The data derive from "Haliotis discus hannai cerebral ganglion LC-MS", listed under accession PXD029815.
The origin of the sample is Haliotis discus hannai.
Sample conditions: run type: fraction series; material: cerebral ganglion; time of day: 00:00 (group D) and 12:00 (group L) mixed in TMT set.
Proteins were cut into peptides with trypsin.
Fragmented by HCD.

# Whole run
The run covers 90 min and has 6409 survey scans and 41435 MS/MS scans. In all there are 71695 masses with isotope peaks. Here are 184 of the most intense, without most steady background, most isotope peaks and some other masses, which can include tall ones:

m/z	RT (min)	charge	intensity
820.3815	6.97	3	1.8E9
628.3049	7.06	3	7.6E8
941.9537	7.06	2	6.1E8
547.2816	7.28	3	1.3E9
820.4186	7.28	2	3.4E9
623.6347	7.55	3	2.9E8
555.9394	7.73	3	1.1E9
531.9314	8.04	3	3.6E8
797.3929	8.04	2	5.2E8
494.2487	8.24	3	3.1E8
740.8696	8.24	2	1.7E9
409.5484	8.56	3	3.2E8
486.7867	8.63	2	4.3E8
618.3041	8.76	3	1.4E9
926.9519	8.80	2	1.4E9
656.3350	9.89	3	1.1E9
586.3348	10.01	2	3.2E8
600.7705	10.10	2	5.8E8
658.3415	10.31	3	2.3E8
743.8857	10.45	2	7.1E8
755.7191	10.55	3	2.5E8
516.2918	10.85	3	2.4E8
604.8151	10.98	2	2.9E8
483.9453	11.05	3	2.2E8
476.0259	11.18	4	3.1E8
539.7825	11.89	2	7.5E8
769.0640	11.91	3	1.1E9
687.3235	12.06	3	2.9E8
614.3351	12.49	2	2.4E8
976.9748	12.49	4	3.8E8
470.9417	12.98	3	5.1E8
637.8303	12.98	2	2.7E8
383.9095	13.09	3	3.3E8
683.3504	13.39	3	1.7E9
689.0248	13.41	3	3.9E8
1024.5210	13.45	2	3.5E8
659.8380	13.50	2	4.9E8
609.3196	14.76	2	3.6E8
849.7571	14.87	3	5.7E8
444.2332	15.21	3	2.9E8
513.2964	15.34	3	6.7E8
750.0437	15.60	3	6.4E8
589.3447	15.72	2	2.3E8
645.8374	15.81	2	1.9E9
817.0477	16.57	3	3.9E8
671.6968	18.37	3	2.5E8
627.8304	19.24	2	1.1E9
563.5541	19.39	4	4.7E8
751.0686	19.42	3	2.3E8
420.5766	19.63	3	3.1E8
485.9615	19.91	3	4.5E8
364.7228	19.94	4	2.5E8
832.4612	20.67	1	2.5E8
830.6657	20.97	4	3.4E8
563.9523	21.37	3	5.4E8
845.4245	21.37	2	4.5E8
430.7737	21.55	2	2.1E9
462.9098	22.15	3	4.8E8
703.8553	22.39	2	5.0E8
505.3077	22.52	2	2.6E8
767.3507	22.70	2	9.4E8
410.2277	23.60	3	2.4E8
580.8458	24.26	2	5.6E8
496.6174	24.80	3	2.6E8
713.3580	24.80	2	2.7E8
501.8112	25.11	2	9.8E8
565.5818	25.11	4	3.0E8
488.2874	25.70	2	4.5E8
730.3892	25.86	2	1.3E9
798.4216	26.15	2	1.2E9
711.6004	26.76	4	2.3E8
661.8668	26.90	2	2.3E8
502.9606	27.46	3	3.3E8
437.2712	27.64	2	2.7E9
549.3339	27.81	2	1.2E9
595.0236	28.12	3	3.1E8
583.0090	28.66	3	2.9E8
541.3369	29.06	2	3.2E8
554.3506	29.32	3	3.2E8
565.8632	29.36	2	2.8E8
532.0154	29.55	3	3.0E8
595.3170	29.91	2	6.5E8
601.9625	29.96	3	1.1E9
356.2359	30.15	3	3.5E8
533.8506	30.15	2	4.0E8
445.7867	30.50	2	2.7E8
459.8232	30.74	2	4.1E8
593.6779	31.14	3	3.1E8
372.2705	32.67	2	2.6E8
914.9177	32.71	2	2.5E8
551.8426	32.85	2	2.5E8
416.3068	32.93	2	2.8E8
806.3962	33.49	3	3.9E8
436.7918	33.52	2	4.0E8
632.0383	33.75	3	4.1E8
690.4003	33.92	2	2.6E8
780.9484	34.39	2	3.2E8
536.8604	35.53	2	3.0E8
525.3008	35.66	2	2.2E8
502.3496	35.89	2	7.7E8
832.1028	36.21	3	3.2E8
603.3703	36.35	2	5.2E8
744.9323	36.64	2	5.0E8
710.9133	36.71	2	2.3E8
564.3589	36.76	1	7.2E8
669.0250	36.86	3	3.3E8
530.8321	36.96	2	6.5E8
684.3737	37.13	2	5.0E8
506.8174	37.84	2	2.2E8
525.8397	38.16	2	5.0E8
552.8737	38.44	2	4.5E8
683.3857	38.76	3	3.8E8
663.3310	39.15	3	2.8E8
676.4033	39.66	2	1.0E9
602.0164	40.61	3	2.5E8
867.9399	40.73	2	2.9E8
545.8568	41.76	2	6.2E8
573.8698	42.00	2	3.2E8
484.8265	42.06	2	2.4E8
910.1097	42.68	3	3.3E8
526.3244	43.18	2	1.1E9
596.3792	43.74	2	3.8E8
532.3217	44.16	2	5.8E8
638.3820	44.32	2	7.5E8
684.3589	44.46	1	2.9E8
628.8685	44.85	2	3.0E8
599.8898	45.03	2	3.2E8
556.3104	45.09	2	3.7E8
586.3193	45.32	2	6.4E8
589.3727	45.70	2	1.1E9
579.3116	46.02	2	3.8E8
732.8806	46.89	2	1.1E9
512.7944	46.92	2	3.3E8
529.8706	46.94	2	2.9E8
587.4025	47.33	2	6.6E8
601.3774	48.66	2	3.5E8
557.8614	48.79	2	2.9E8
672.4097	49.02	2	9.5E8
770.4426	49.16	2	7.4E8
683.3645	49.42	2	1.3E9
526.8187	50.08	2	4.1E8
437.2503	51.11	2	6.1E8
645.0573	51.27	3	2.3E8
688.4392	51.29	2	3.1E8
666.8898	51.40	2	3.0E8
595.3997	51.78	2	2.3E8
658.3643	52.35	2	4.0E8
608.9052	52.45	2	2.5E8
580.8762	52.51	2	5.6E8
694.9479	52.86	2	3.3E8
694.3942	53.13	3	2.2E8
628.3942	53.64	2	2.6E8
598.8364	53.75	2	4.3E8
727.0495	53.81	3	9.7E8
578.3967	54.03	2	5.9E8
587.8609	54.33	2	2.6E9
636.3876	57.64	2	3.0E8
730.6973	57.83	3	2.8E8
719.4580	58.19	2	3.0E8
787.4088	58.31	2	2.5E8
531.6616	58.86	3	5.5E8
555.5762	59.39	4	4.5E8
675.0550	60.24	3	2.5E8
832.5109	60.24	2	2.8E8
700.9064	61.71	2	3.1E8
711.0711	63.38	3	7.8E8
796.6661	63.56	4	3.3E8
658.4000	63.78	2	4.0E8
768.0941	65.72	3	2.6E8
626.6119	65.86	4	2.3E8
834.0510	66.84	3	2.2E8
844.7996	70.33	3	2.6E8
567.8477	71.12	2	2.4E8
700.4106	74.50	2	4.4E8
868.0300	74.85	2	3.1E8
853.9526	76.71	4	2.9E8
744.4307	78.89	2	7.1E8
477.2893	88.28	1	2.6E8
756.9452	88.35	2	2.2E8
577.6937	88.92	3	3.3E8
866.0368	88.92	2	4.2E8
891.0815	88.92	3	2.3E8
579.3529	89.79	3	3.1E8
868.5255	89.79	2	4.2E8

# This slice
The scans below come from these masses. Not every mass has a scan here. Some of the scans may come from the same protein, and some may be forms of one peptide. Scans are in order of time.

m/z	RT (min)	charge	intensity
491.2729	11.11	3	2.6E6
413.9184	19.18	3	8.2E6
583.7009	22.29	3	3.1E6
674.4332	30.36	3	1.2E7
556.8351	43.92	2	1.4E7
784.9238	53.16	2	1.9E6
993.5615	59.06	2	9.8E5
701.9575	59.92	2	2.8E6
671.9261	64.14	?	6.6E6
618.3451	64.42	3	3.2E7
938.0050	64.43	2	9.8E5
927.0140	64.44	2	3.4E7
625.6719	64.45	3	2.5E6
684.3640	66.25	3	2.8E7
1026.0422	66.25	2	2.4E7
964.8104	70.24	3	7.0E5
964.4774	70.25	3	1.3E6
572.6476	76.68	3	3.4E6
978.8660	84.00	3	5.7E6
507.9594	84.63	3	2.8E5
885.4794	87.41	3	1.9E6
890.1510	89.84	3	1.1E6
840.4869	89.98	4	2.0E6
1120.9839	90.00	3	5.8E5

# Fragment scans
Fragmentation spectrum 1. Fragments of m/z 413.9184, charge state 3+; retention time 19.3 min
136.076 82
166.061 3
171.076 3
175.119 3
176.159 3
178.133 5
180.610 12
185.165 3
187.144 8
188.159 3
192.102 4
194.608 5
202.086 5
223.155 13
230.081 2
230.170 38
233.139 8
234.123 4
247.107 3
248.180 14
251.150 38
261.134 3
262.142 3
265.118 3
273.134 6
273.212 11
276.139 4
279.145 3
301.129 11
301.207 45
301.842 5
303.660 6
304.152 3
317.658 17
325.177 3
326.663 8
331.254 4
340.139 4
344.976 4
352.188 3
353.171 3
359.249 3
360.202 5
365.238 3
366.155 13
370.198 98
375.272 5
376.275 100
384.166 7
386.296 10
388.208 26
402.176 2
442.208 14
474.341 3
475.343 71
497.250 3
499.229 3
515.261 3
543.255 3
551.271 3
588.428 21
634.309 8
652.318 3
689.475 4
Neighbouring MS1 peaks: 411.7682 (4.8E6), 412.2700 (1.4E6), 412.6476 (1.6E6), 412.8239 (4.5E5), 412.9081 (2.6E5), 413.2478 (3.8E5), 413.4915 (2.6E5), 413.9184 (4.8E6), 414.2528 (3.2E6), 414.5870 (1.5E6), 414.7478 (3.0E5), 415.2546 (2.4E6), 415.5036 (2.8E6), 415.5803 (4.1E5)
Annotation: y1 (376.28) | y2 (475.34) | y3 (588.43) | y4 (689.48) | b2 (251.15) | b3 (388.21) | b3++ (194.61) | b4 (551.27) | b4++ (276.14) | b5 (652.32) | b5++ (326.66) | y1-NH3 (359.25) | b2-H2O (233.14) | b3-H2O (370.20) | b5-H2O (634.31) | b5-H2O++ (317.66) | a2 (223.16) | internal YT-H2O (247.11) | internal YT (265.12) | internal HY-CO (273.13) | internal HY (301.13) | internal HYT-H2O (384.17) | internal HYT (402.18) | internal LHYT (515.26) | imm Y (136.08) | tag ion (230.17)
Candidates:
#1 HLHYTLVK(tmt) [99%]
From: Alpha-1,4 glucan phosphorylase (Pyg, A0A4P2VS78, Haliotis discus)

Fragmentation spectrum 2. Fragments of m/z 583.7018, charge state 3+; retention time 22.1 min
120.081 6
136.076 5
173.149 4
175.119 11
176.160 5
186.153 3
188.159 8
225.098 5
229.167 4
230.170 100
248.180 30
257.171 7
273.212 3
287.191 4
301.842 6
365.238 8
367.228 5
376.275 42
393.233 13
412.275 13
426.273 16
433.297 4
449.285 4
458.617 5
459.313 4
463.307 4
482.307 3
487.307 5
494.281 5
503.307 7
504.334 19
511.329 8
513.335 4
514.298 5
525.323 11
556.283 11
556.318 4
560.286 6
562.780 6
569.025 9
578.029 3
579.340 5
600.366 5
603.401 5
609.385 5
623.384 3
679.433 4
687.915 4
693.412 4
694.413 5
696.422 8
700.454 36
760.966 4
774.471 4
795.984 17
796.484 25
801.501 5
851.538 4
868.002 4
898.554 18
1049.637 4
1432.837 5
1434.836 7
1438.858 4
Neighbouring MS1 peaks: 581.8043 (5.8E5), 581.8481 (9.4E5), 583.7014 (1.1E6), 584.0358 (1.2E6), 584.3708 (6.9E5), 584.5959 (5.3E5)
Annotation: y1 (376.28) | y2 (504.33) | y3 (603.40) | y4 (700.45) | y5 (801.50) | y6 (898.55) | b1 (393.23) | b2 (494.28) | b3 (851.54) | b3++ (426.27) | b5 (1049.64) | b5++ (525.32) | b7++ (623.38) | y2-NH3 (487.31) | a1 (365.24) | parent-NH3+++ (578.03) | imm Y (136.08) | tag ion (230.17)
Candidates:
#1 (tmt)-YTK(tmt)PTPVQK(tmt) [99%]
From: RNA helicase (PL10, A0AAU7PER0, Haliotis discus)

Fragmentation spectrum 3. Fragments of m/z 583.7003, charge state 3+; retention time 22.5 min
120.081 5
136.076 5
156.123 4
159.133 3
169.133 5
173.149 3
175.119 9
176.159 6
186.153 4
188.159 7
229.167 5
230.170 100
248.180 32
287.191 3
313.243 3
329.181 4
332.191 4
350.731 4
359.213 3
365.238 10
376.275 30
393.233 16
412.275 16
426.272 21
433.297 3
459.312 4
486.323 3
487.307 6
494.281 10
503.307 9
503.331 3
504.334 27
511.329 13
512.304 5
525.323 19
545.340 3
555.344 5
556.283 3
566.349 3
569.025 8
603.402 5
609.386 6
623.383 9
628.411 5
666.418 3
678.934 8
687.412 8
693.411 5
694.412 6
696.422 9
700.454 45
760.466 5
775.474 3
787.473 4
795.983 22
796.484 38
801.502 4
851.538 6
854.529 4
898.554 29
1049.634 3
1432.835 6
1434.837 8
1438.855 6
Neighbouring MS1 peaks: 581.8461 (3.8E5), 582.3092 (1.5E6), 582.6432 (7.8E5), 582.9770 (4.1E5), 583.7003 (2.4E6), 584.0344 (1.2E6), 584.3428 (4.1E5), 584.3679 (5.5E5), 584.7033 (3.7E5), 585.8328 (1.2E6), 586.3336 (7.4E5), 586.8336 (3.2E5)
The same precursor as scan 2 and at about the same time. Recurring here: scan 2's b5++, b7++, y1, y2, y3, y4, y5 and y6.
Annotation: y1 (376.28) | y2 (504.33) | y3 (603.40) | y4 (700.45) | y4++ (350.73) | y5 (801.50) | y6 (898.55) | y7++ (628.41) | y8++ (678.93) | b1 (393.23) | b2 (494.28) | b3 (851.54) | b3++ (426.27) | b5 (1049.63) | b5++ (525.32) | b7++ (623.38) | b8++ (687.41) | y2-H2O (486.32) | y2-NH3 (487.31) | a1 (365.24) | internal TK(tmt) (459.31) | imm Y (136.08) | tag ion (230.17)
Candidates:
#1 (tmt)-YTK(tmt)PTPVQK(tmt) [99%]
From: RNA helicase (PL10, A0AAU7PER0, Haliotis discus)

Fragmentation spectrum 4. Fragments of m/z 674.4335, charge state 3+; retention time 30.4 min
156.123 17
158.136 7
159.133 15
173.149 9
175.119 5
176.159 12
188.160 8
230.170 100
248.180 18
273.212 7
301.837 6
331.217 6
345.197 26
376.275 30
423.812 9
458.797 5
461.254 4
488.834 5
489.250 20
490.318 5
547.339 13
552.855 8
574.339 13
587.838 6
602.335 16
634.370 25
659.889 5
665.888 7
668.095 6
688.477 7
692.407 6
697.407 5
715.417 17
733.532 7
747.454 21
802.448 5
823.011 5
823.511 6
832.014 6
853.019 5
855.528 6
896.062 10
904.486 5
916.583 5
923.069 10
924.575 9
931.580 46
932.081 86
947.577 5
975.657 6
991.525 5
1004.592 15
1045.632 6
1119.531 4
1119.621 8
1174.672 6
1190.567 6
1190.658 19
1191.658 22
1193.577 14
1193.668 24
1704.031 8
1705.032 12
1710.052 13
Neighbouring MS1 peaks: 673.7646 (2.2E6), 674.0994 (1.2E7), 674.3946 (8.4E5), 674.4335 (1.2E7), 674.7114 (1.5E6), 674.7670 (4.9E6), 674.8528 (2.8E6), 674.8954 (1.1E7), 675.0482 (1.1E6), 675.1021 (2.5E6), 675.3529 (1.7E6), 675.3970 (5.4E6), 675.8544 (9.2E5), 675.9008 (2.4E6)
Annotation: y1 (376.28) | y2 (733.53) | y3++ (423.81) | y4 (975.66) | y5++ (552.86) | b1 (331.22) | b2 (688.48) | b4 (916.58) | b4++ (458.80) | b5 (1045.63) | b6 (1174.67) | b6++ (587.84) | b8++ (823.01) | parent-H2O+++ (668.10) | tag ion (230.17) | b8++ 13C (823.51)
Candidates:
#1 (tmt)-TK(tmt)VEEELK(tmt)K(tmt) selected as M+1 [90%]
From: 14-3-3zeta (A0A977THL2, Haliotis discus)

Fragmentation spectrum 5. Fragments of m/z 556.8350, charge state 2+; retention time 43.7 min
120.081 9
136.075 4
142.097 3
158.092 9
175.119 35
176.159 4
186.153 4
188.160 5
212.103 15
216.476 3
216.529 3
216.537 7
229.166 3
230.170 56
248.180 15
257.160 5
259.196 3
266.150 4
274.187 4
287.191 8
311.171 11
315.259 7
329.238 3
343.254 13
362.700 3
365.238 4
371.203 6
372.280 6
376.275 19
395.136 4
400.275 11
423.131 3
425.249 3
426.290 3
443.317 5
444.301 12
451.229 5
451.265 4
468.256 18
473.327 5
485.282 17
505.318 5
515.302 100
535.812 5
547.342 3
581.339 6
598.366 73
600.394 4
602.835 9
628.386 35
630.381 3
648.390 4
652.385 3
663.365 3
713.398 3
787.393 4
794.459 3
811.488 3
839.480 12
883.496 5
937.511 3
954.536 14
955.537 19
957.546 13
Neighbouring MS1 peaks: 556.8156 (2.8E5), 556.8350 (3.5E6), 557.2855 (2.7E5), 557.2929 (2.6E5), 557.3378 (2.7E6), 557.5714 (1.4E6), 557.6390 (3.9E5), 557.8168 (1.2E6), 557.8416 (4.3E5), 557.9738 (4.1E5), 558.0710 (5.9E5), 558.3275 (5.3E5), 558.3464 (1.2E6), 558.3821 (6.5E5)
Annotation: y1 (175.12) | y2 (274.19) | y4 (485.28) | y5 (598.37) | y6 (713.40) | b1 (287.19) | b2 (400.28) | b3 (515.30) | b4 (628.39) | b6 (839.48) | y1-NH3 (158.09) | y2-NH3 (257.16) | y3-NH3 (371.20) | y4-NH3 (468.26) | y5-NH3 (581.34) | a1 (259.20) | a2 (372.28) | a4 (600.39) | a6 (811.49) | internal PN (212.10) | internal PNV (311.17) | tag ion (230.17)
Candidates:
#1 (tmt)-GLDIPNVR [99%]
From: RNA helicase (PL10, A0AAU7PER0, Haliotis discus)

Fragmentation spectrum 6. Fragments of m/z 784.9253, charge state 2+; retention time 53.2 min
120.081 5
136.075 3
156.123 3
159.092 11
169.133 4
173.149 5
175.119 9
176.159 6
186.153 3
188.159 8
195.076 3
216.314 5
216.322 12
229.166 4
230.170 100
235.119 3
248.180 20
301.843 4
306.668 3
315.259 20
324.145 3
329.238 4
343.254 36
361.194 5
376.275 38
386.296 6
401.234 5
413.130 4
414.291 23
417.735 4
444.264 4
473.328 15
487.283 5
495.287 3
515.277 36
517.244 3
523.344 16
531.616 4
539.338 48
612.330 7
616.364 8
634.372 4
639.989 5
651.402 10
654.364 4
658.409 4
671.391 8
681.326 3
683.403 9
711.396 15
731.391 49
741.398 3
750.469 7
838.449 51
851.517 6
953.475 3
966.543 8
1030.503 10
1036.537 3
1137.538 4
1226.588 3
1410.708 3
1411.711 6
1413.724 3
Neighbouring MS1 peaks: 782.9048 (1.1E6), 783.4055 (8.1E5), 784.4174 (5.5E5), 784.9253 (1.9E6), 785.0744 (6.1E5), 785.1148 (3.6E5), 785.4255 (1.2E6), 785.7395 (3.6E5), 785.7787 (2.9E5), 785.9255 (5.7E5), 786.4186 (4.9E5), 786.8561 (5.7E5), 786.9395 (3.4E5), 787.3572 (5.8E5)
Annotation: y1 (376.28) | y2 (539.34) | y3 (654.36) | y4 (741.40) | y5 (838.45) | y6 (953.48) | y8 (1226.59) | b1 (343.25) | b2 (414.29) | b3 (616.36) | b4 (731.39) | b7 (1030.50) | y7-H2O (1137.54) | a1 (315.26) | a2 (386.30) | imm Y (136.08) | imm W (159.09) | tag ion (230.17)
Candidates:
#1 (tmt)-LAW(ox)DPSDYK(tmt) [90%]
From: Acetylcholine binding protein 2 (B3SNJ8, Haliotis discus)

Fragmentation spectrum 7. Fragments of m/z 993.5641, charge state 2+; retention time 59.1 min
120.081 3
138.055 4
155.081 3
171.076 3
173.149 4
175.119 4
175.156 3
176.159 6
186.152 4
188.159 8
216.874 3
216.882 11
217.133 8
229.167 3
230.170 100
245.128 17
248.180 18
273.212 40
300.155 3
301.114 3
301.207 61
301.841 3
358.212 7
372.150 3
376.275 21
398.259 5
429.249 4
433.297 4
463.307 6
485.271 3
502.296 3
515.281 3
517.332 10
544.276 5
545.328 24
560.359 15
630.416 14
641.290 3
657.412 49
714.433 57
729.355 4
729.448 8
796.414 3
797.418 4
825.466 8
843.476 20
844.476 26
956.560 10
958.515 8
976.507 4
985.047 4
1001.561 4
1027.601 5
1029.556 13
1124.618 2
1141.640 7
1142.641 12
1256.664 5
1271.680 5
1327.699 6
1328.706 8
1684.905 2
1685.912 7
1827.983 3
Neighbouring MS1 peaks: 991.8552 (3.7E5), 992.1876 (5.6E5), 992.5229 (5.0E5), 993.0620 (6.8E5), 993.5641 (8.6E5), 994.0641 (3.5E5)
Annotation: y1 (376.28) | y2 (463.31) | y3 (560.36) | y4 (657.41) | y5 (714.43) | y6 (843.48) | y7 (956.56) | y8 (1027.60) | y9 (1141.64) | y10 (1256.66) | y11 (1327.70) | y14 (1684.91) | b1 (301.21) | b2 (398.26) | b3 (545.33) | b5 (729.45) | b6 (844.48) | b7 (958.52) | b8 (1029.56) | b9 (1142.64) | b10 (1271.68) | b11 (1328.71) | y6-H2O (825.47) | b9-H2O (1124.62) | a1 (273.21) | a3 (517.33) | a8 (1001.56) | internal GP (155.08) | internal PF-CO (217.13) | internal PF (245.13) | internal IAD (300.16) | internal ADN (301.11) | internal PFI (358.21) | internal ADNA (372.15) | internal PFIA (429.25) | internal PFIAD (544.28) | imm F (120.08) | tag ion (230.17) | y14 13C (1685.91)
Candidates:
#1 (tmt)-APFIADNAIEGPPSK(tmt) selected as M+1 [99%]
From: Hsp20 (hsp20, A0A165BF35, Haliotis discus)

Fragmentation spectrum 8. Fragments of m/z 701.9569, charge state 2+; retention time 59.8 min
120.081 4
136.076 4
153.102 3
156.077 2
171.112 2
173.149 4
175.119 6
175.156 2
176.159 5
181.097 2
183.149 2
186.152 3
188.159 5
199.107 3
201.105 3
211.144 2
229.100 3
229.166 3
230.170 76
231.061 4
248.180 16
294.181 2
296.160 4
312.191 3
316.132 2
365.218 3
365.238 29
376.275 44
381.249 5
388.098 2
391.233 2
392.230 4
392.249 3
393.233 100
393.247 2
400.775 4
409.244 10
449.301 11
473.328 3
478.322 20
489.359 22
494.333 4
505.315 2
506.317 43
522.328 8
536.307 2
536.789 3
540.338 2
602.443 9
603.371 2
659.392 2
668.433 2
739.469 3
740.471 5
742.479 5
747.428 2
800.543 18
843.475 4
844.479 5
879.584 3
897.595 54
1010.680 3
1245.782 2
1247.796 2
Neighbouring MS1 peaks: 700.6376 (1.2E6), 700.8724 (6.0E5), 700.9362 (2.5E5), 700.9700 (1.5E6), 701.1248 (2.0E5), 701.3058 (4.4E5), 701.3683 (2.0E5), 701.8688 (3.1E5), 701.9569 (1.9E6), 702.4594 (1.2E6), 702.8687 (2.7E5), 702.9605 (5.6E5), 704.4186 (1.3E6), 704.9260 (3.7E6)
Annotation: y1 (376.28) | y2 (489.36) | y3 (602.44) | y5 (800.54) | y5++ (400.78) | y6 (897.60) | y6++ (449.30) | y7 (1010.68) | b1 (393.23) | b2 (506.32) | b3 (603.37) | y6-H2O (879.58) | a1 (365.24) | a2 (478.32) | internal PT-CO (171.11) | internal PT-H2O (181.10) | internal IP-CO (183.15) | internal PT (199.11) | internal IP (211.14) | internal PTI-H2O (294.18) | internal PPT (296.16) | internal PTI (312.19) | internal IPPT (409.24) | internal PPTII (522.33) | imm Y (136.08) | tag ion (230.17)
Candidates:
#1 (tmt)-YIPPTIIK(tmt) [98%]
From: Acetylcholine binding protein 2 (B3SNJ8, Haliotis discus)

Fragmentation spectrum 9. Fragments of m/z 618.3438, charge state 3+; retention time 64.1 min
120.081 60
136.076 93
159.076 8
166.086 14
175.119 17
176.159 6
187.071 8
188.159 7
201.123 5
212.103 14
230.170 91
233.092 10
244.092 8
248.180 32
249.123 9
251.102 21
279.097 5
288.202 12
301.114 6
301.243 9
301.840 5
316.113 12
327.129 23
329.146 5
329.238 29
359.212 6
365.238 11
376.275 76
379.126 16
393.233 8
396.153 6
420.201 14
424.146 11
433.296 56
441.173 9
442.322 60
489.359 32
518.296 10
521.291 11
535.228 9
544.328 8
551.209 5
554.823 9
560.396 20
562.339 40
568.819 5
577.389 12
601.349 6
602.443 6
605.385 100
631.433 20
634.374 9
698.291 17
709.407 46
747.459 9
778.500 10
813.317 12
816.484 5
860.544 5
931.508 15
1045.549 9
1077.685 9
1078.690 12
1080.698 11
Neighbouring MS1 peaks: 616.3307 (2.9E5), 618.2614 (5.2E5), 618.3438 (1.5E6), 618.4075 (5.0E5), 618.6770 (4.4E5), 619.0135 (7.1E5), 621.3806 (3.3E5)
Annotation: y1 (376.28) | y2 (433.30) | y3 (562.34) | y4 (709.41) | b1 (329.24) | b2 (442.32) | b3 (605.39) | b5 (816.48) | b6 (931.51) | b7 (1045.55) | y3-H2O (544.33) | a1 (301.24) | a3 (577.39) | internal EG-CO (159.08) | internal EG (187.07) | internal PN (212.10) | internal PND (327.13) | internal DNV (329.15) | internal PNDN (441.17) | imm F (120.08) | imm Y (136.08) | tag ion (230.17)
Candidates:
#1 (tmt)-VLYPNDNVFEGK(tmt) [99%]
From: Alpha-1,4 glucan phosphorylase (Pyg, A0A4P2VS78, Haliotis discus)

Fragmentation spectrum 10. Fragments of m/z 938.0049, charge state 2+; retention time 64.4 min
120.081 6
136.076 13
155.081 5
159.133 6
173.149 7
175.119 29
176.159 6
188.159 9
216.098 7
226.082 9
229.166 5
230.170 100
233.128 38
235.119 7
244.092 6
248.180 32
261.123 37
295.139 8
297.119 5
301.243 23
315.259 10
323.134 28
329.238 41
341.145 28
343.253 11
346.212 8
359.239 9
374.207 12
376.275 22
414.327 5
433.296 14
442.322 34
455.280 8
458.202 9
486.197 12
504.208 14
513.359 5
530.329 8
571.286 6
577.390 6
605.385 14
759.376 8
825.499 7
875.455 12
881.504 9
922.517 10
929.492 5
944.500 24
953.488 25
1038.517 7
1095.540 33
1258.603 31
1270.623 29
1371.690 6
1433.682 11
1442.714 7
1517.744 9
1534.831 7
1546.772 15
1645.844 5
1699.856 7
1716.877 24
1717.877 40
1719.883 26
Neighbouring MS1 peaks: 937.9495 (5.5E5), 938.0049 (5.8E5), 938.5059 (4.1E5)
Against scan 9, this peptide measures about 21.99 Da heavier. The peaks in common include scan 9's b1, b2, b3, y1 and y2. Shifted by that mass: that scan's b6 to 953.49.
Annotation: y1 (376.28) | y2 (433.30) | y6 (922.52) | y9 (1270.62) | y10 (1433.68) | y11 (1546.77) | b1 (329.24) | b2 (442.32) | b3 (605.39) | b6 (953.49) | b10 (1442.71) | a1 (301.24) | a2 (414.33) | a3 (577.39) | parent-NH3++ (929.49) | internal LYP (374.21) | imm F (120.08) | imm Y (136.08) | tag ion (230.17)
Candidates:
#1 (tmt)-VLYPNDNVFEGK(tmt) and a sodium ion in place of a proton (+21.982 Da), position not fixed by the fragments [90%]
From: Alpha-1,4 glucan phosphorylase (Pyg, A0A4P2VS78, Haliotis discus)

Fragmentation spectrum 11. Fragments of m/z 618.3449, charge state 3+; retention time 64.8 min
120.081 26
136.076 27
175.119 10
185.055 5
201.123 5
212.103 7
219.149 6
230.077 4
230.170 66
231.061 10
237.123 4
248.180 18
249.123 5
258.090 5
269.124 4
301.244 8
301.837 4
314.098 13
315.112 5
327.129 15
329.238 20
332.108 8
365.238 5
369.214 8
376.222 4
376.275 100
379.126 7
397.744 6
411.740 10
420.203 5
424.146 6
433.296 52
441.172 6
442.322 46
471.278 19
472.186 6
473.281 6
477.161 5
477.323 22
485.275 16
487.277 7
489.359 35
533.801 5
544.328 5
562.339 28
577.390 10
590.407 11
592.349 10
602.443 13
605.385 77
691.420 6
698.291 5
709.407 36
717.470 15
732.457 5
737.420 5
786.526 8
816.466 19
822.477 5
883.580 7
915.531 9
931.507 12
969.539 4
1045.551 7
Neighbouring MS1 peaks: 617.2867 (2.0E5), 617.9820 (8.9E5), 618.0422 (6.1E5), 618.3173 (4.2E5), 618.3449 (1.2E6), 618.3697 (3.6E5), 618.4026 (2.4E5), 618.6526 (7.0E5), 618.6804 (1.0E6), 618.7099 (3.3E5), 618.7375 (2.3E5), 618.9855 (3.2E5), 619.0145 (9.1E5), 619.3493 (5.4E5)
Same precursor as scan 9. Shared peaks include scan 9's b2, b3, b6, b7, y1, y2, y3 and y4.
Annotation: y1 (376.28) | y2 (433.30) | y3 (562.34) | y4 (709.41) | b1 (329.24) | b2 (442.32) | b3 (605.39) | b6 (931.51) | b7 (1045.55) | y3-H2O (544.33) | a1 (301.24) | a3 (577.39) | internal PN (212.10) | internal ND (230.08) | internal PND (327.13) | internal PNDN (441.17) | imm F (120.08) | imm Y (136.08) | tag ion (230.17)
Candidates:
#1 (tmt)-VLYPNDNVFEGK(tmt) [99%]
From: Alpha-1,4 glucan phosphorylase (Pyg, A0A4P2VS78, Haliotis discus)

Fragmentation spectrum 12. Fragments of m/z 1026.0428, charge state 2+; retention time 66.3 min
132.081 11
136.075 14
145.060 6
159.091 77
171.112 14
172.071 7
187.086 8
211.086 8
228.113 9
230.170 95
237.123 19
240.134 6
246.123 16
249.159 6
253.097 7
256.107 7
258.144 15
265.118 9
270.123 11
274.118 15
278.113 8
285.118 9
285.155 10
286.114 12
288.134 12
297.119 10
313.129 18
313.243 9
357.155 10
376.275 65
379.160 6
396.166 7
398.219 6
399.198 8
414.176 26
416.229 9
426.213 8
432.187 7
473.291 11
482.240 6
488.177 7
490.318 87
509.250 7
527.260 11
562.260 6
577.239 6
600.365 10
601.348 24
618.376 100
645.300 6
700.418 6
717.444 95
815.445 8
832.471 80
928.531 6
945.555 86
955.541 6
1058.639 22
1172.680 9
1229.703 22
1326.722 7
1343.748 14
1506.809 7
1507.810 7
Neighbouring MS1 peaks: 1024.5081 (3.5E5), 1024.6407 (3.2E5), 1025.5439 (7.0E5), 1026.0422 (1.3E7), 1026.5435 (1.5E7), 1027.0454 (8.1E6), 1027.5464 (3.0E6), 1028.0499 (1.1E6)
Annotation: y1 (376.28) | y2 (490.32) | y3 (618.38) | y4 (717.44) | y5 (832.47) | y6 (945.56) | y7 (1058.64) | y8 (1172.68) | y9 (1229.70) | y10 (1343.75) | y11 (1506.81) | b2 (171.11) | b3 (258.14) | y2-NH3 (473.29) | y3-H2O (600.37) | y3-NH3 (601.35) | y4-NH3 (700.42) | y5-NH3 (815.45) | y6-NH3 (928.53) | y10-NH3 (1326.72) | b3-H2O (240.13) | b4-H2O (426.21) | b5-H2O (527.26) | internal GS (145.06) | internal NG (172.07) | internal TY-CO (237.12) | internal SW-CO (246.12) | internal SW-H2O (256.11) | internal TY (265.12) | internal WT-H2O (270.12) | internal SW (274.12) | internal YN (278.11) | internal GNI (285.16) | internal NGN (286.11) | internal WT (288.13) | internal TYN (379.16) | internal NGNI (399.20) | internal GSWT (432.19) | imm Y (136.08) | imm W (159.09) | tag ion (230.17) | y11 13C (1507.81)
Candidates:
#1 IGSWTYNGNILDVQNK(tmt) [99%]
From: Acetylcholine binding protein 2 (B3SNJ8, Haliotis discus)

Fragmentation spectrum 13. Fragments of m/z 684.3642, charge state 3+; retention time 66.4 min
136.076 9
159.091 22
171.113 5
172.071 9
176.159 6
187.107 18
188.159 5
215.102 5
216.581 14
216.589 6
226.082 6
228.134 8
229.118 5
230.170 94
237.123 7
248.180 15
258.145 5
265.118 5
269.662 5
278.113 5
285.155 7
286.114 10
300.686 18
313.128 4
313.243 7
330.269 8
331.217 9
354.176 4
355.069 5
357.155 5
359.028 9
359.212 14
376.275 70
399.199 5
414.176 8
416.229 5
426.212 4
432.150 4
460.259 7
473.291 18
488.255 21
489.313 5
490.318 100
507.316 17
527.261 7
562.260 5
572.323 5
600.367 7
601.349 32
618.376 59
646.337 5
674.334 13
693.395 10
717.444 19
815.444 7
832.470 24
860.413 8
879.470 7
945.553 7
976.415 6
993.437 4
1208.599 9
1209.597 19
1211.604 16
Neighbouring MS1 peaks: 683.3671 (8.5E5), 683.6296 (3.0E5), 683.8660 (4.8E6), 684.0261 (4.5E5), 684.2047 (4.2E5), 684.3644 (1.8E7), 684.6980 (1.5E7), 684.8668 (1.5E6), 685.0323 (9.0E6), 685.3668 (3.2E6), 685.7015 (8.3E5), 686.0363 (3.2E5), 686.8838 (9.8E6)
The same neutral mass as scan 12, at another charge and at about the same time. The peaks in common include scan 12's b2, b3, y1, y2, y3, y4, y5 and y6.
Annotation: y1 (376.28) | y2 (490.32) | y3 (618.38) | y4 (717.44) | y5 (832.47) | y6 (945.55) | b2 (171.11) | b3 (258.15) | b9 (993.44) | y3-H2O (600.37) | y3-NH3 (601.35) | y5-NH3 (815.44) | b4-H2O (426.21) | b5-H2O (527.26) | b9-NH3 (976.42) | internal NG (172.07) | internal DV-CO (187.11) | internal DV (215.10) | internal NI (228.13) | internal LD (229.12) | internal TY-CO (237.12) | internal TY (265.12) | internal YN (278.11) | internal GNI (285.16) | internal NGN (286.11) | internal NGNI (399.20) | imm Y (136.08) | imm W (159.09) | tag ion (230.17)
Candidates:
#1 IGSWTYNGNILDVQNK(tmt) [99%]
From: Acetylcholine binding protein 2 (B3SNJ8, Haliotis discus)

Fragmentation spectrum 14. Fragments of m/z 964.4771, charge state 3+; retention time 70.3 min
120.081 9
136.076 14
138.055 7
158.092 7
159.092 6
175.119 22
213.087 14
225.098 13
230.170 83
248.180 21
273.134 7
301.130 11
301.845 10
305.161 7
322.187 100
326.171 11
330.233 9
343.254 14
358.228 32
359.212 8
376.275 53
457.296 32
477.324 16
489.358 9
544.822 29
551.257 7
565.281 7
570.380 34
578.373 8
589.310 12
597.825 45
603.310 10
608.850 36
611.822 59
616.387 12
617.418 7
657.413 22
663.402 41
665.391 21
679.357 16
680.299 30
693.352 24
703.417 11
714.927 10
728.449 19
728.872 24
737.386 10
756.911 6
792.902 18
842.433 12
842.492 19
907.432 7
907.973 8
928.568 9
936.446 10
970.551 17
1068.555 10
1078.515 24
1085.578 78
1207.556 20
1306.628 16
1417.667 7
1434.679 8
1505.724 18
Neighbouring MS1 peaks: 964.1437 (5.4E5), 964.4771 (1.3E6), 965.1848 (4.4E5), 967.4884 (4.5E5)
Annotation: y1 (175.12) | y2 (322.19) | y4 (551.26) | y5 (680.30) | y9 (1078.52) | y10 (1207.56) | y11 (1306.63) | y12 (1434.68) | y13 (1505.72) | b1 (358.23) | b2 (457.30) | b3 (570.38) | b4 (657.41) | b5 (728.45) | b6 (842.49) | b7 (970.55) | b8 (1085.58) | b9++ (611.82) | b10++ (693.35) | b11++ (728.87) | b12++ (792.90) | b13++ (842.43) | y1-NH3 (158.09) | y2-NH3 (305.16) | y12-NH3 (1417.67) | b8-NH3 (1068.56) | b9-NH3++ (603.31) | a1 (330.23) | internal HY-CO (273.13) | internal HY (301.13) | imm F (120.08) | imm Y (136.08) | tag ion (230.17)
Candidates:
#1 (tmt)-QVLSANQDHYAQVEGLLDENDFR selected as M+1 [99%]
From: Hypoxia up-regulated protein 1 (HYOU1, A0A2Z4EHN1, Haliotis discus)

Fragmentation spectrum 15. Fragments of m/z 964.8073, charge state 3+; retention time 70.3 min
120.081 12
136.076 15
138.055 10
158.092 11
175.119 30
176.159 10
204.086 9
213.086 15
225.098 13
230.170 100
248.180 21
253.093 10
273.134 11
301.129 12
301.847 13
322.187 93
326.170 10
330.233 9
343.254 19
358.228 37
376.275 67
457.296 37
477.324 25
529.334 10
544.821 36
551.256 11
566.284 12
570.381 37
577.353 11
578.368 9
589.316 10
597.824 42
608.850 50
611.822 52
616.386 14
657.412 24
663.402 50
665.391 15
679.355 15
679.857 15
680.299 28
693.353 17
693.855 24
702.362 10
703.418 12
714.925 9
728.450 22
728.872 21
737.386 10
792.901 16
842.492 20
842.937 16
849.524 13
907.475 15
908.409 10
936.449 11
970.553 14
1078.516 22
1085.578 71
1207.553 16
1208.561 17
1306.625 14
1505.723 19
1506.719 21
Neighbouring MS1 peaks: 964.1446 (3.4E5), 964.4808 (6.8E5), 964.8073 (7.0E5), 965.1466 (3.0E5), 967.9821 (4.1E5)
Annotation: y1 (175.12) | y2 (322.19) | y4 (551.26) | y5 (680.30) | y7 (908.41) | y9 (1078.52) | y10 (1207.55) | y11 (1306.63) | y13 (1505.72) | b1 (358.23) | b2 (457.30) | b3 (570.38) | b4 (657.41) | b5 (728.45) | b6 (842.49) | b7 (970.55) | b8 (1085.58) | b9++ (611.82) | b10++ (693.35) | b11++ (728.87) | b12++ (792.90) | y1-NH3 (158.09) | y21-H2O++ (1208.56) | a1 (330.23) | internal DH-CO (225.10) | internal DH (253.09) | internal HY-CO (273.13) | internal HY (301.13) | imm F (120.08) | imm Y (136.08) | tag ion (230.17) | b10++ 13C (693.86) | y13 13C (1506.72)
Candidates:
#1 (tmt)-QVLSANQDHYAQVEGLLDENDFR selected as M+2 [80%]
#2 (tmt)-QVLSANQDHYAQ(deam)VEGLLDENDFR selected as M+1 [10%]
The extra dalton could be deamidation or an isotope peak.
From: Hypoxia up-regulated protein 1 (HYOU1, A0A2Z4EHN1, Haliotis discus)

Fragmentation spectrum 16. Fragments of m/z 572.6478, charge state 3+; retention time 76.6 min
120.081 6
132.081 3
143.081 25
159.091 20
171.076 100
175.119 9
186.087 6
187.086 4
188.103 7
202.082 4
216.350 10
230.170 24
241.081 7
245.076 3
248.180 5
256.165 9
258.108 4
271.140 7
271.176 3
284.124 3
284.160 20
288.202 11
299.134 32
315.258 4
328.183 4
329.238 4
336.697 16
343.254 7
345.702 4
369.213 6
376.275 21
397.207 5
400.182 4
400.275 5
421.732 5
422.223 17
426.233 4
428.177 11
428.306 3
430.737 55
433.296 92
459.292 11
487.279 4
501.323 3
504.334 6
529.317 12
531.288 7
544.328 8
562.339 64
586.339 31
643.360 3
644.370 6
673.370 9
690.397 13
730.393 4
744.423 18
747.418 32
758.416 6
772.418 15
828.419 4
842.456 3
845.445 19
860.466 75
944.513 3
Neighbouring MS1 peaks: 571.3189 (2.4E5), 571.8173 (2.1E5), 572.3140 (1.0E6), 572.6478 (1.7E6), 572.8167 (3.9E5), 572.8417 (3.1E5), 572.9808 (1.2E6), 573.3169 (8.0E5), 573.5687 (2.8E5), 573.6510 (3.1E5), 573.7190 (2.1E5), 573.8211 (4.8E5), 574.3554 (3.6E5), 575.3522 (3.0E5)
Annotation: y1 (175.12) | y2 (288.20) | y4 (531.29) | y5 (644.37) | y6 (758.42) | y7 (845.45) | y8 (944.51) | b1 (343.25) | b2 (400.28) | b3 (529.32) | b4 (586.34) | b5 (772.42) | y2-NH3 (271.18) | y7-NH3 (828.42) | a1 (315.26) | a3 (501.32) | a5 (744.42) | imm W (159.09) | tag ion (230.17)
Candidates:
#1 (tmt)-IGEGWVSNLNELR [99%]
From: Alpha-1,4 glucan phosphorylase (Pyg, A0A4P2VS78, Haliotis discus)

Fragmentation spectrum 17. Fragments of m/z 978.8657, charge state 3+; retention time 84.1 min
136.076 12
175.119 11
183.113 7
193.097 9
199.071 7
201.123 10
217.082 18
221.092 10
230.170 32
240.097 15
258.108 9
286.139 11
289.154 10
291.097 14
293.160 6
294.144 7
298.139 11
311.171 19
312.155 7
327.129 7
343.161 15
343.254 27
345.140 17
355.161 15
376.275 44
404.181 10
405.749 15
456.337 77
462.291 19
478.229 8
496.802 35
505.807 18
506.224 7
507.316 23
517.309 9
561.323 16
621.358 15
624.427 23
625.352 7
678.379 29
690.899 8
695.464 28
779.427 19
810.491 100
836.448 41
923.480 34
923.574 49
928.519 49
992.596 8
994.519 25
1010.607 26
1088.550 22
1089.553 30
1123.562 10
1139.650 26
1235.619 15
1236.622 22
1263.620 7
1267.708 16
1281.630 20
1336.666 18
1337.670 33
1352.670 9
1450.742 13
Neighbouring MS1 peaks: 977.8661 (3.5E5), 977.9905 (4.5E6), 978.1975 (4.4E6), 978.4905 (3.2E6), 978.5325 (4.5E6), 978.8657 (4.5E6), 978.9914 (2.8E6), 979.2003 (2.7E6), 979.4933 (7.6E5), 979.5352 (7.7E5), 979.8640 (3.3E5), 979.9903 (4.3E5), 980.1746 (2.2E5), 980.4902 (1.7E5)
Annotation: y1 (376.28) | y2 (507.32) | y3 (621.36) | y4 (678.38) | y5 (779.43) | y6 (836.45) | y7 (923.48) | y8 (994.52) | y9 (1123.56) | y11 (1281.63) | y12 (1352.67) | b1 (343.25) | b2 (456.34) | b4 (624.43) | b5 (695.46) | b6 (810.49) | b7 (923.57) | b8 (1010.61) | b9 (1139.65) | b10 (1267.71) | y11-H2O (1263.62) | b8-H2O (992.60) | internal LS-H2O (183.11) | internal SE-H2O (199.07) | internal LS (201.12) | internal SE (217.08) | internal EQ-H2O (240.10) | internal EQ (258.11) | internal SEQ-H2O (327.13) | internal SEQ (345.14) | internal PAAD (355.16) | tag ion (230.17)
Candidates:
#1 (tmt)-IIPAADLSEQISLAGTEASGTGNMK(tmt) selected as M+2 [99%]
From: Alpha-1,4 glucan phosphorylase (Pyg, A0A4P2VS78, Haliotis discus)

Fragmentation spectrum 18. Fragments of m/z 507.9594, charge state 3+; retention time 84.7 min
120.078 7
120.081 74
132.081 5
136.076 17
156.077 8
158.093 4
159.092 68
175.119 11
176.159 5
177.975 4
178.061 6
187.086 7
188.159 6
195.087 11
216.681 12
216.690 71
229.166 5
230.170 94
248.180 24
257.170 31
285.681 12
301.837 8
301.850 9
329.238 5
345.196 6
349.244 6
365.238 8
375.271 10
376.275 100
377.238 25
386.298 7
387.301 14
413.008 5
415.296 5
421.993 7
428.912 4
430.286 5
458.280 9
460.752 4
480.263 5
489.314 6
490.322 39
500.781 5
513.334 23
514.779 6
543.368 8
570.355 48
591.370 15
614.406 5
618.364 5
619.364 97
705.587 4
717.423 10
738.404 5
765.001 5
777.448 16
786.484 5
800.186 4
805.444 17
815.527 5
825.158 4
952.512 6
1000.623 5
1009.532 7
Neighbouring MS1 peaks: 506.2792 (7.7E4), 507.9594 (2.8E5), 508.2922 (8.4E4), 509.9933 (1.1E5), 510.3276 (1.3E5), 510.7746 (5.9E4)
Annotation: y1 (376.28) | y2 (513.33) | y2++ (257.17) | y3 (570.36) | y3++ (285.68) | y4 (717.42) | y5+++ (301.84) | b1 (377.24) | b2 (490.32) | b3 (619.36) | b4 (805.44) | b5 (952.51) | b6 (1009.53) | a1 (349.24) | a3 (591.37) | a4 (777.45) | internal GH (195.09) | imm F (120.08) | imm W (159.09) | tag ion (230.17)
Candidates:
#1 (tmt)-FLEWFGHK(tmt) [99%]
From: Metalloprotease (A0A0E3IRT4, Haliotis discus)

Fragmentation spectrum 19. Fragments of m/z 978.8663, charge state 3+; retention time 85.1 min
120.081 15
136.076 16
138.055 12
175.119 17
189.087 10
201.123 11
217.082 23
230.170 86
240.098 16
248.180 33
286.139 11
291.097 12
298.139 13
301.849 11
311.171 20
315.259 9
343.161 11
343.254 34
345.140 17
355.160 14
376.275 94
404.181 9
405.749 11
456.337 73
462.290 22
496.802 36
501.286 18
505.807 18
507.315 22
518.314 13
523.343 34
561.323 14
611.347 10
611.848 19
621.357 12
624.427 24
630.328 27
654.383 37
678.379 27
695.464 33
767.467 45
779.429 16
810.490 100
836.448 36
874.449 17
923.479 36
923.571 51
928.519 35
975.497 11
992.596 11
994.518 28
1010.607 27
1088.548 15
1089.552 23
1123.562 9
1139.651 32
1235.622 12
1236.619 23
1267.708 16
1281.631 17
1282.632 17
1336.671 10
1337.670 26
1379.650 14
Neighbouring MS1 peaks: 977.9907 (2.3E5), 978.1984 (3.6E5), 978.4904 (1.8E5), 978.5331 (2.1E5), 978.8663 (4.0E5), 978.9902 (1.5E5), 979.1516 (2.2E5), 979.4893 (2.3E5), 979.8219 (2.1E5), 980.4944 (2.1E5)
Annotation: y1 (376.28) | y2 (507.32) | y3 (621.36) | y4 (678.38) | y5 (779.43) | y6 (836.45) | y7 (923.48) | y8 (994.52) | y9 (1123.56) | y11 (1281.63) | b1 (343.25) | b2 (456.34) | b4 (624.43) | b5 (695.46) | b6 (810.49) | b7 (923.57) | b8 (1010.61) | b9 (1139.65) | b10 (1267.71) | b8-H2O (992.60) | a1 (315.26) | internal SE-CO (189.09) | internal LS (201.12) | internal SE (217.08) | internal SEQ (345.14) | internal PAAD (355.16) | tag ion (230.17) | y11 13C (1282.63)
Candidates:
#1 (tmt)-IIPAADLSEQISLAGTEASGTGNMK(tmt) selected as M+2 [99%]
From: Alpha-1,4 glucan phosphorylase (Pyg, A0A4P2VS78, Haliotis discus)

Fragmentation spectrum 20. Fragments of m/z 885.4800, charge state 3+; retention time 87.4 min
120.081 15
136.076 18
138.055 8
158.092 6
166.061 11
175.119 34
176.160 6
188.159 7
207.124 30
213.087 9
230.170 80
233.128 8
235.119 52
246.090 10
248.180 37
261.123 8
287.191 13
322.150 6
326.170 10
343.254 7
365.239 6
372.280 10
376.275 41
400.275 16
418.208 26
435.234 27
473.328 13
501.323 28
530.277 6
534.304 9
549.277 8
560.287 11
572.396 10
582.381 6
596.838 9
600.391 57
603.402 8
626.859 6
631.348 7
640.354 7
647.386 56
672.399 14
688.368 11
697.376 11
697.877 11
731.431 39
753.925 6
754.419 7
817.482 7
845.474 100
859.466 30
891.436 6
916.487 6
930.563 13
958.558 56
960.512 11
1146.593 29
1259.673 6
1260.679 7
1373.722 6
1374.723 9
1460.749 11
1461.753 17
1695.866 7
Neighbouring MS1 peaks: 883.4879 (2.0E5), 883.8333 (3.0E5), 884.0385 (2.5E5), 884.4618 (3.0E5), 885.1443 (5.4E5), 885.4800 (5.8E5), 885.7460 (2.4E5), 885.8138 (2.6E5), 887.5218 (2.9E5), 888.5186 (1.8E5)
Annotation: y1 (175.12) | y3 (435.23) | y4 (534.30) | y5 (647.39) | y7 (859.47) | y8 (960.51) | y9 (1146.59) | y10 (1259.67) | y11 (1373.72) | y12 (1460.75) | b1 (287.19) | b2 (400.28) | b3 (501.32) | b4 (600.39) | b5 (731.43) | b6 (845.47) | b7 (958.56) | b9++ (596.84) | b10++ (640.35) | b11++ (697.38) | b12++ (753.93) | y1-NH3 (158.09) | y3-NH3 (418.21) | b4-H2O (582.38) | b10-H2O++ (631.35) | b11-H2O++ (688.37) | a2 (372.28) | a3 (473.33) | a4 (572.40) | a6 (817.48) | a7 (930.56) | internal PH-CO (207.12) | internal PD (213.09) | internal PY-CO (233.13) | internal PH (235.12) | internal MN (246.09) | internal PY (261.12) | internal PHS (322.15) | internal PDI (326.17) | internal PHSNI (549.28) | imm Y (136.08) | tag ion (230.17) | b11++ 13C (697.88) | y10 13C (1260.68) | y11 13C (1374.72) | y12 13C (1461.75)
Candidates:
#1 (tmt)-GITVMNLPHSNIWTPDIVPYR selected as M+2 [99%]
From: Acetylcholine binding protein 2 (B3SNJ8, Haliotis discus)

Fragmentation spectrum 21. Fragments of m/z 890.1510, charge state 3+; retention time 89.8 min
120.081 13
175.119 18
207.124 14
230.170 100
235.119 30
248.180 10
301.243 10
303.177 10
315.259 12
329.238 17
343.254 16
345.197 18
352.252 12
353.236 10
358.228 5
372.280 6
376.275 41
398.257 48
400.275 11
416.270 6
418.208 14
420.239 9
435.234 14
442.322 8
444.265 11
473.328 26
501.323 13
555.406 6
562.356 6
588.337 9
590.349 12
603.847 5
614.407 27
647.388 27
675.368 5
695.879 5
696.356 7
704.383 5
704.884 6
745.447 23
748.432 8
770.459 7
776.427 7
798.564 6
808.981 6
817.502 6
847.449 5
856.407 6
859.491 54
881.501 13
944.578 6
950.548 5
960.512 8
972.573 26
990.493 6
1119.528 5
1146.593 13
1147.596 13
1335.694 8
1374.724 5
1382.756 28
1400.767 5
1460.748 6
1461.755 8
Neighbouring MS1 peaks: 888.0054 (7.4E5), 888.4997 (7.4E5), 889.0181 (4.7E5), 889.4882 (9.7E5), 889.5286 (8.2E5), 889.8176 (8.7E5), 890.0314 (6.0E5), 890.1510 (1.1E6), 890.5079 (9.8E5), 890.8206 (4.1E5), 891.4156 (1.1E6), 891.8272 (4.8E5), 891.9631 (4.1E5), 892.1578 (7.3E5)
Annotation: y1 (175.12) | y3 (435.23) | y5 (647.39) | y8 (960.51) | y9 (1146.59) | y12 (1460.75) | b2 (400.28) | b3 (501.32) | y3-NH3 (418.21) | a2 (372.28) | a3 (473.33) | tag ion (230.17) | y9 13C (1147.60) | y12 13C (1461.76)
Candidates:
#1 (tmt)-GITVM(ox)NLPHSNIWTPDIVPYR [60%]
#2 (tmt)-GITVMNLP(ox)HSNIWTPDIVPYR [10%]
#3 something unlisted [30%]
Localization is not certain.
From: Acetylcholine binding protein 2 (B3SNJ8, Haliotis discus), if the peptide is right

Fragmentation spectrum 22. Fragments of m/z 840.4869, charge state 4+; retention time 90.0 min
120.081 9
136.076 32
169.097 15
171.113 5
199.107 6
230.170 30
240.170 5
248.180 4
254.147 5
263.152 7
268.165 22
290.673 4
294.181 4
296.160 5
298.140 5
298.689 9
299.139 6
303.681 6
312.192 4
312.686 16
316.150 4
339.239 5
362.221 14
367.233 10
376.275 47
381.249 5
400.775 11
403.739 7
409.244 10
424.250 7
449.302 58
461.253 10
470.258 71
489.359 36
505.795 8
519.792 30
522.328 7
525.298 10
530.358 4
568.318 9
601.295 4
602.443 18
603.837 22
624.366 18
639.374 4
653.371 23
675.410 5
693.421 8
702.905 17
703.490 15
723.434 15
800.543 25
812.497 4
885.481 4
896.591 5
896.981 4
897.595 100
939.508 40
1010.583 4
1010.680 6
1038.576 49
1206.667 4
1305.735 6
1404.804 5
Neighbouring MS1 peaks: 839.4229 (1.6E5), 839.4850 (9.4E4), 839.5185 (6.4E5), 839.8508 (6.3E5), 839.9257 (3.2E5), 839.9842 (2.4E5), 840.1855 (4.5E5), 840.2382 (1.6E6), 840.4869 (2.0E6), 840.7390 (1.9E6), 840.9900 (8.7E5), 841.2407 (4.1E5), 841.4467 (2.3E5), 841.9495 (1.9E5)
Annotation: y1 (376.28) | y2 (489.36) | y3 (602.44) | y4 (703.49) | y5 (800.54) | y5++ (400.78) | y6 (897.60) | y6++ (449.30) | y7 (1010.68) | b2 (424.25) | b3 (525.30) | b3++ (263.15) | b4 (624.37) | b4++ (312.69) | b5 (723.43) | b5++ (362.22) | b7 (939.51) | b7++ (470.26) | b8 (1038.58) | b8++ (519.79) | b9++ (568.32) | b10 (1206.67) | b10++ (603.84) | b11 (1305.74) | b11++ (653.37) | b12 (1404.80) | b12++ (702.91) | b3-H2O++ (254.15) | b4-H2O++ (303.68) | b6-H2O++ (403.74) | b7-H2O++ (461.25) | b16-NH3++ (896.98) | a8 (1010.58) | internal PA (169.10) | internal AV (171.11) | internal PT (199.11) | internal VPA (268.17) | internal PTI-H2O (294.18) | internal PPT (296.16) | internal VTD-H2O (298.14) | internal PTI (312.19) | internal VTD (316.15) | internal VPAV (367.23) | internal IPPT (409.24) | internal PPTII (522.33) | imm F (120.08) | imm Y (136.08) | tag ion (230.17)
Candidates:
#1 (tmt)-GHTVVTDVPAVVFNSGLVYYIPPTIIK(tmt) selected as M+1 [95%]
From: Acetylcholine binding protein 2 (B3SNJ8, Haliotis discus)

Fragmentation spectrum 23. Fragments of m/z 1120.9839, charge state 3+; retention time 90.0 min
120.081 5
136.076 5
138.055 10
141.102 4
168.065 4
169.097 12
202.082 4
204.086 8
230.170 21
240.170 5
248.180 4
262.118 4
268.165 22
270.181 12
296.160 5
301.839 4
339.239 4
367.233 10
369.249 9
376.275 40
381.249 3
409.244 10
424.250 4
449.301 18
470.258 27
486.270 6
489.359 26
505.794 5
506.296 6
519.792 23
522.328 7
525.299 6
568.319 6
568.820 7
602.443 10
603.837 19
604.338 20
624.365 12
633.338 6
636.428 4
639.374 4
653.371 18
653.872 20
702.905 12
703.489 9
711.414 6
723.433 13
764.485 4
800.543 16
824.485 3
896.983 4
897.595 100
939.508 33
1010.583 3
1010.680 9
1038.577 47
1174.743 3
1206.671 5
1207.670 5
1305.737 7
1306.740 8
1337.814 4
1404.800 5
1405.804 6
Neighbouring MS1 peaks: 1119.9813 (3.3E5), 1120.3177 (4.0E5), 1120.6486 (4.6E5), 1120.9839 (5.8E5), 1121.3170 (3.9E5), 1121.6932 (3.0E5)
Annotation: y1 (376.28) | y2 (489.36) | y3 (602.44) | y4 (703.49) | y5 (800.54) | y6 (897.60) | y6++ (449.30) | y7 (1010.68) | b2 (424.25) | b3 (525.30) | b4 (624.37) | b5 (723.43) | b6 (824.49) | b7 (939.51) | b7++ (470.26) | b8 (1038.58) | b8++ (519.79) | b9++ (568.32) | b10 (1206.67) | b10++ (603.84) | b11 (1305.74) | b11++ (653.37) | b12 (1404.80) | b12++ (702.91) | a8 (1010.58) | internal PA-CO (141.10) | internal PA (169.10) | internal NS (202.08) | internal FN (262.12) | internal VPA (268.17) | internal AVV (270.18) | internal PPT (296.16) | internal VPAV (367.23) | internal IPPT (409.24) | internal PPTII (522.33) | imm F (120.08) | imm Y (136.08) | tag ion (230.17) | b9++ 13C (568.82) | b10++ 13C (604.34) | b11++ 13C (653.87) | b10 13C (1207.67) | b11 13C (1306.74) | b12 13C (1405.80)
Candidates:
#1 (tmt)-GHTVVTDVPAVVFNSGLVYYIPPTIIK(tmt) selected as M+3 [98%]
From: Acetylcholine binding protein 2 (B3SNJ8, Haliotis discus)

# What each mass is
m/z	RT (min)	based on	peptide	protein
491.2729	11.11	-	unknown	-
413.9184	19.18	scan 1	HLHYTLVK(tmt)	Pyg
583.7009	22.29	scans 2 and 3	(tmt)-YTK(tmt)PTPVQK(tmt)	PL10
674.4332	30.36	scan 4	(tmt)-TK(tmt)VEEELK(tmt)K(tmt) selected as M+1	14-3-3zeta (A0A977THL2)
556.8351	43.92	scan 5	(tmt)-GLDIPNVR	PL10
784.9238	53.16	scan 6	(tmt)-LAW(ox)DPSDYK(tmt)	Acetylcholine binding protein 2 (B3SNJ8)
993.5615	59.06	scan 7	(tmt)-APFIADNAIEGPPSK(tmt) selected as M+1	hsp20
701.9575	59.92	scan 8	(tmt)-YIPPTIIK(tmt)	Acetylcholine binding protein 2 (B3SNJ8)
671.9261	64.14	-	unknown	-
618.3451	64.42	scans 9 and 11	(tmt)-VLYPNDNVFEGK(tmt)	Pyg
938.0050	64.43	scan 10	(tmt)-VLYPNDNVFEGK(tmt) + a sodium ion in place of a proton (+21.982 Da) (site open)	Pyg
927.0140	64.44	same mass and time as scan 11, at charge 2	(tmt)-VLYPNDNVFEGK(tmt)	Pyg
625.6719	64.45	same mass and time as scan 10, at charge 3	(tmt)-VLYPNDNVFEGK(tmt) + a sodium ion in place of a proton (+21.982 Da) (site open)	Pyg
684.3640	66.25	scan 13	IGSWTYNGNILDVQNK(tmt)	Acetylcholine binding protein 2 (B3SNJ8)
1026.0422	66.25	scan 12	IGSWTYNGNILDVQNK(tmt)	Acetylcholine binding protein 2 (B3SNJ8)
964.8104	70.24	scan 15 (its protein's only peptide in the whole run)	(tmt)-QVLSANQDHYAQVEGLLDENDFR selected as M+2 (uncertain)	HYOU1 (rests on one peptide)
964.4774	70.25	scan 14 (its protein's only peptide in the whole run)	(tmt)-QVLSANQDHYAQVEGLLDENDFR selected as M+1	HYOU1 (rests on one peptide)
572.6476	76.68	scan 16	(tmt)-IGEGWVSNLNELR	Pyg
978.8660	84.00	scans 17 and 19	(tmt)-IIPAADLSEQISLAGTEASGTGNMK(tmt) selected as M+2	Pyg
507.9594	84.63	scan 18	(tmt)-FLEWFGHK(tmt)	Metalloprotease (A0A0E3IRT4)
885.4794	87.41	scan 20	(tmt)-GITVMNLPHSNIWTPDIVPYR selected as M+2	Acetylcholine binding protein 2 (B3SNJ8)
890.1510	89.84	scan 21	(tmt)-GITVM(ox)NLPHSNIWTPDIVPYR (uncertain)	Acetylcholine binding protein 2 (B3SNJ8), if the peptide is right
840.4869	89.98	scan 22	(tmt)-GHTVVTDVPAVVFNSGLVYYIPPTIIK(tmt) selected as M+1	Acetylcholine binding protein 2 (B3SNJ8)
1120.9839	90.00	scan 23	(tmt)-GHTVVTDVPAVVFNSGLVYYIPPTIIK(tmt) selected as M+3	Acetylcholine binding protein 2 (B3SNJ8)

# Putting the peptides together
- Scans 1, 9, 10, 11, 16, 17 and 19: 4 peptides of Alpha-1,4 glucan phosphorylase (Pyg, A0A4P2VS78, Haliotis discus). These scans cover residues 36-43, 280-291, 509-521 and 658-682 of its 853 residues.
- Scans 2, 3 and 5: 2 peptides of RNA helicase (PL10, A0AAU7PER0, Haliotis discus). These scans cover residues 298-306 and 600-607 of its 749 residues.
- Scans 6, 8, 12, 13, 20, 22 and 23: 5 peptides of Acetylcholine binding protein 2 (B3SNJ8, Haliotis discus). These scans cover residues 90-146 and 166-181 of its 240 residues. Scan 21 may belong here too.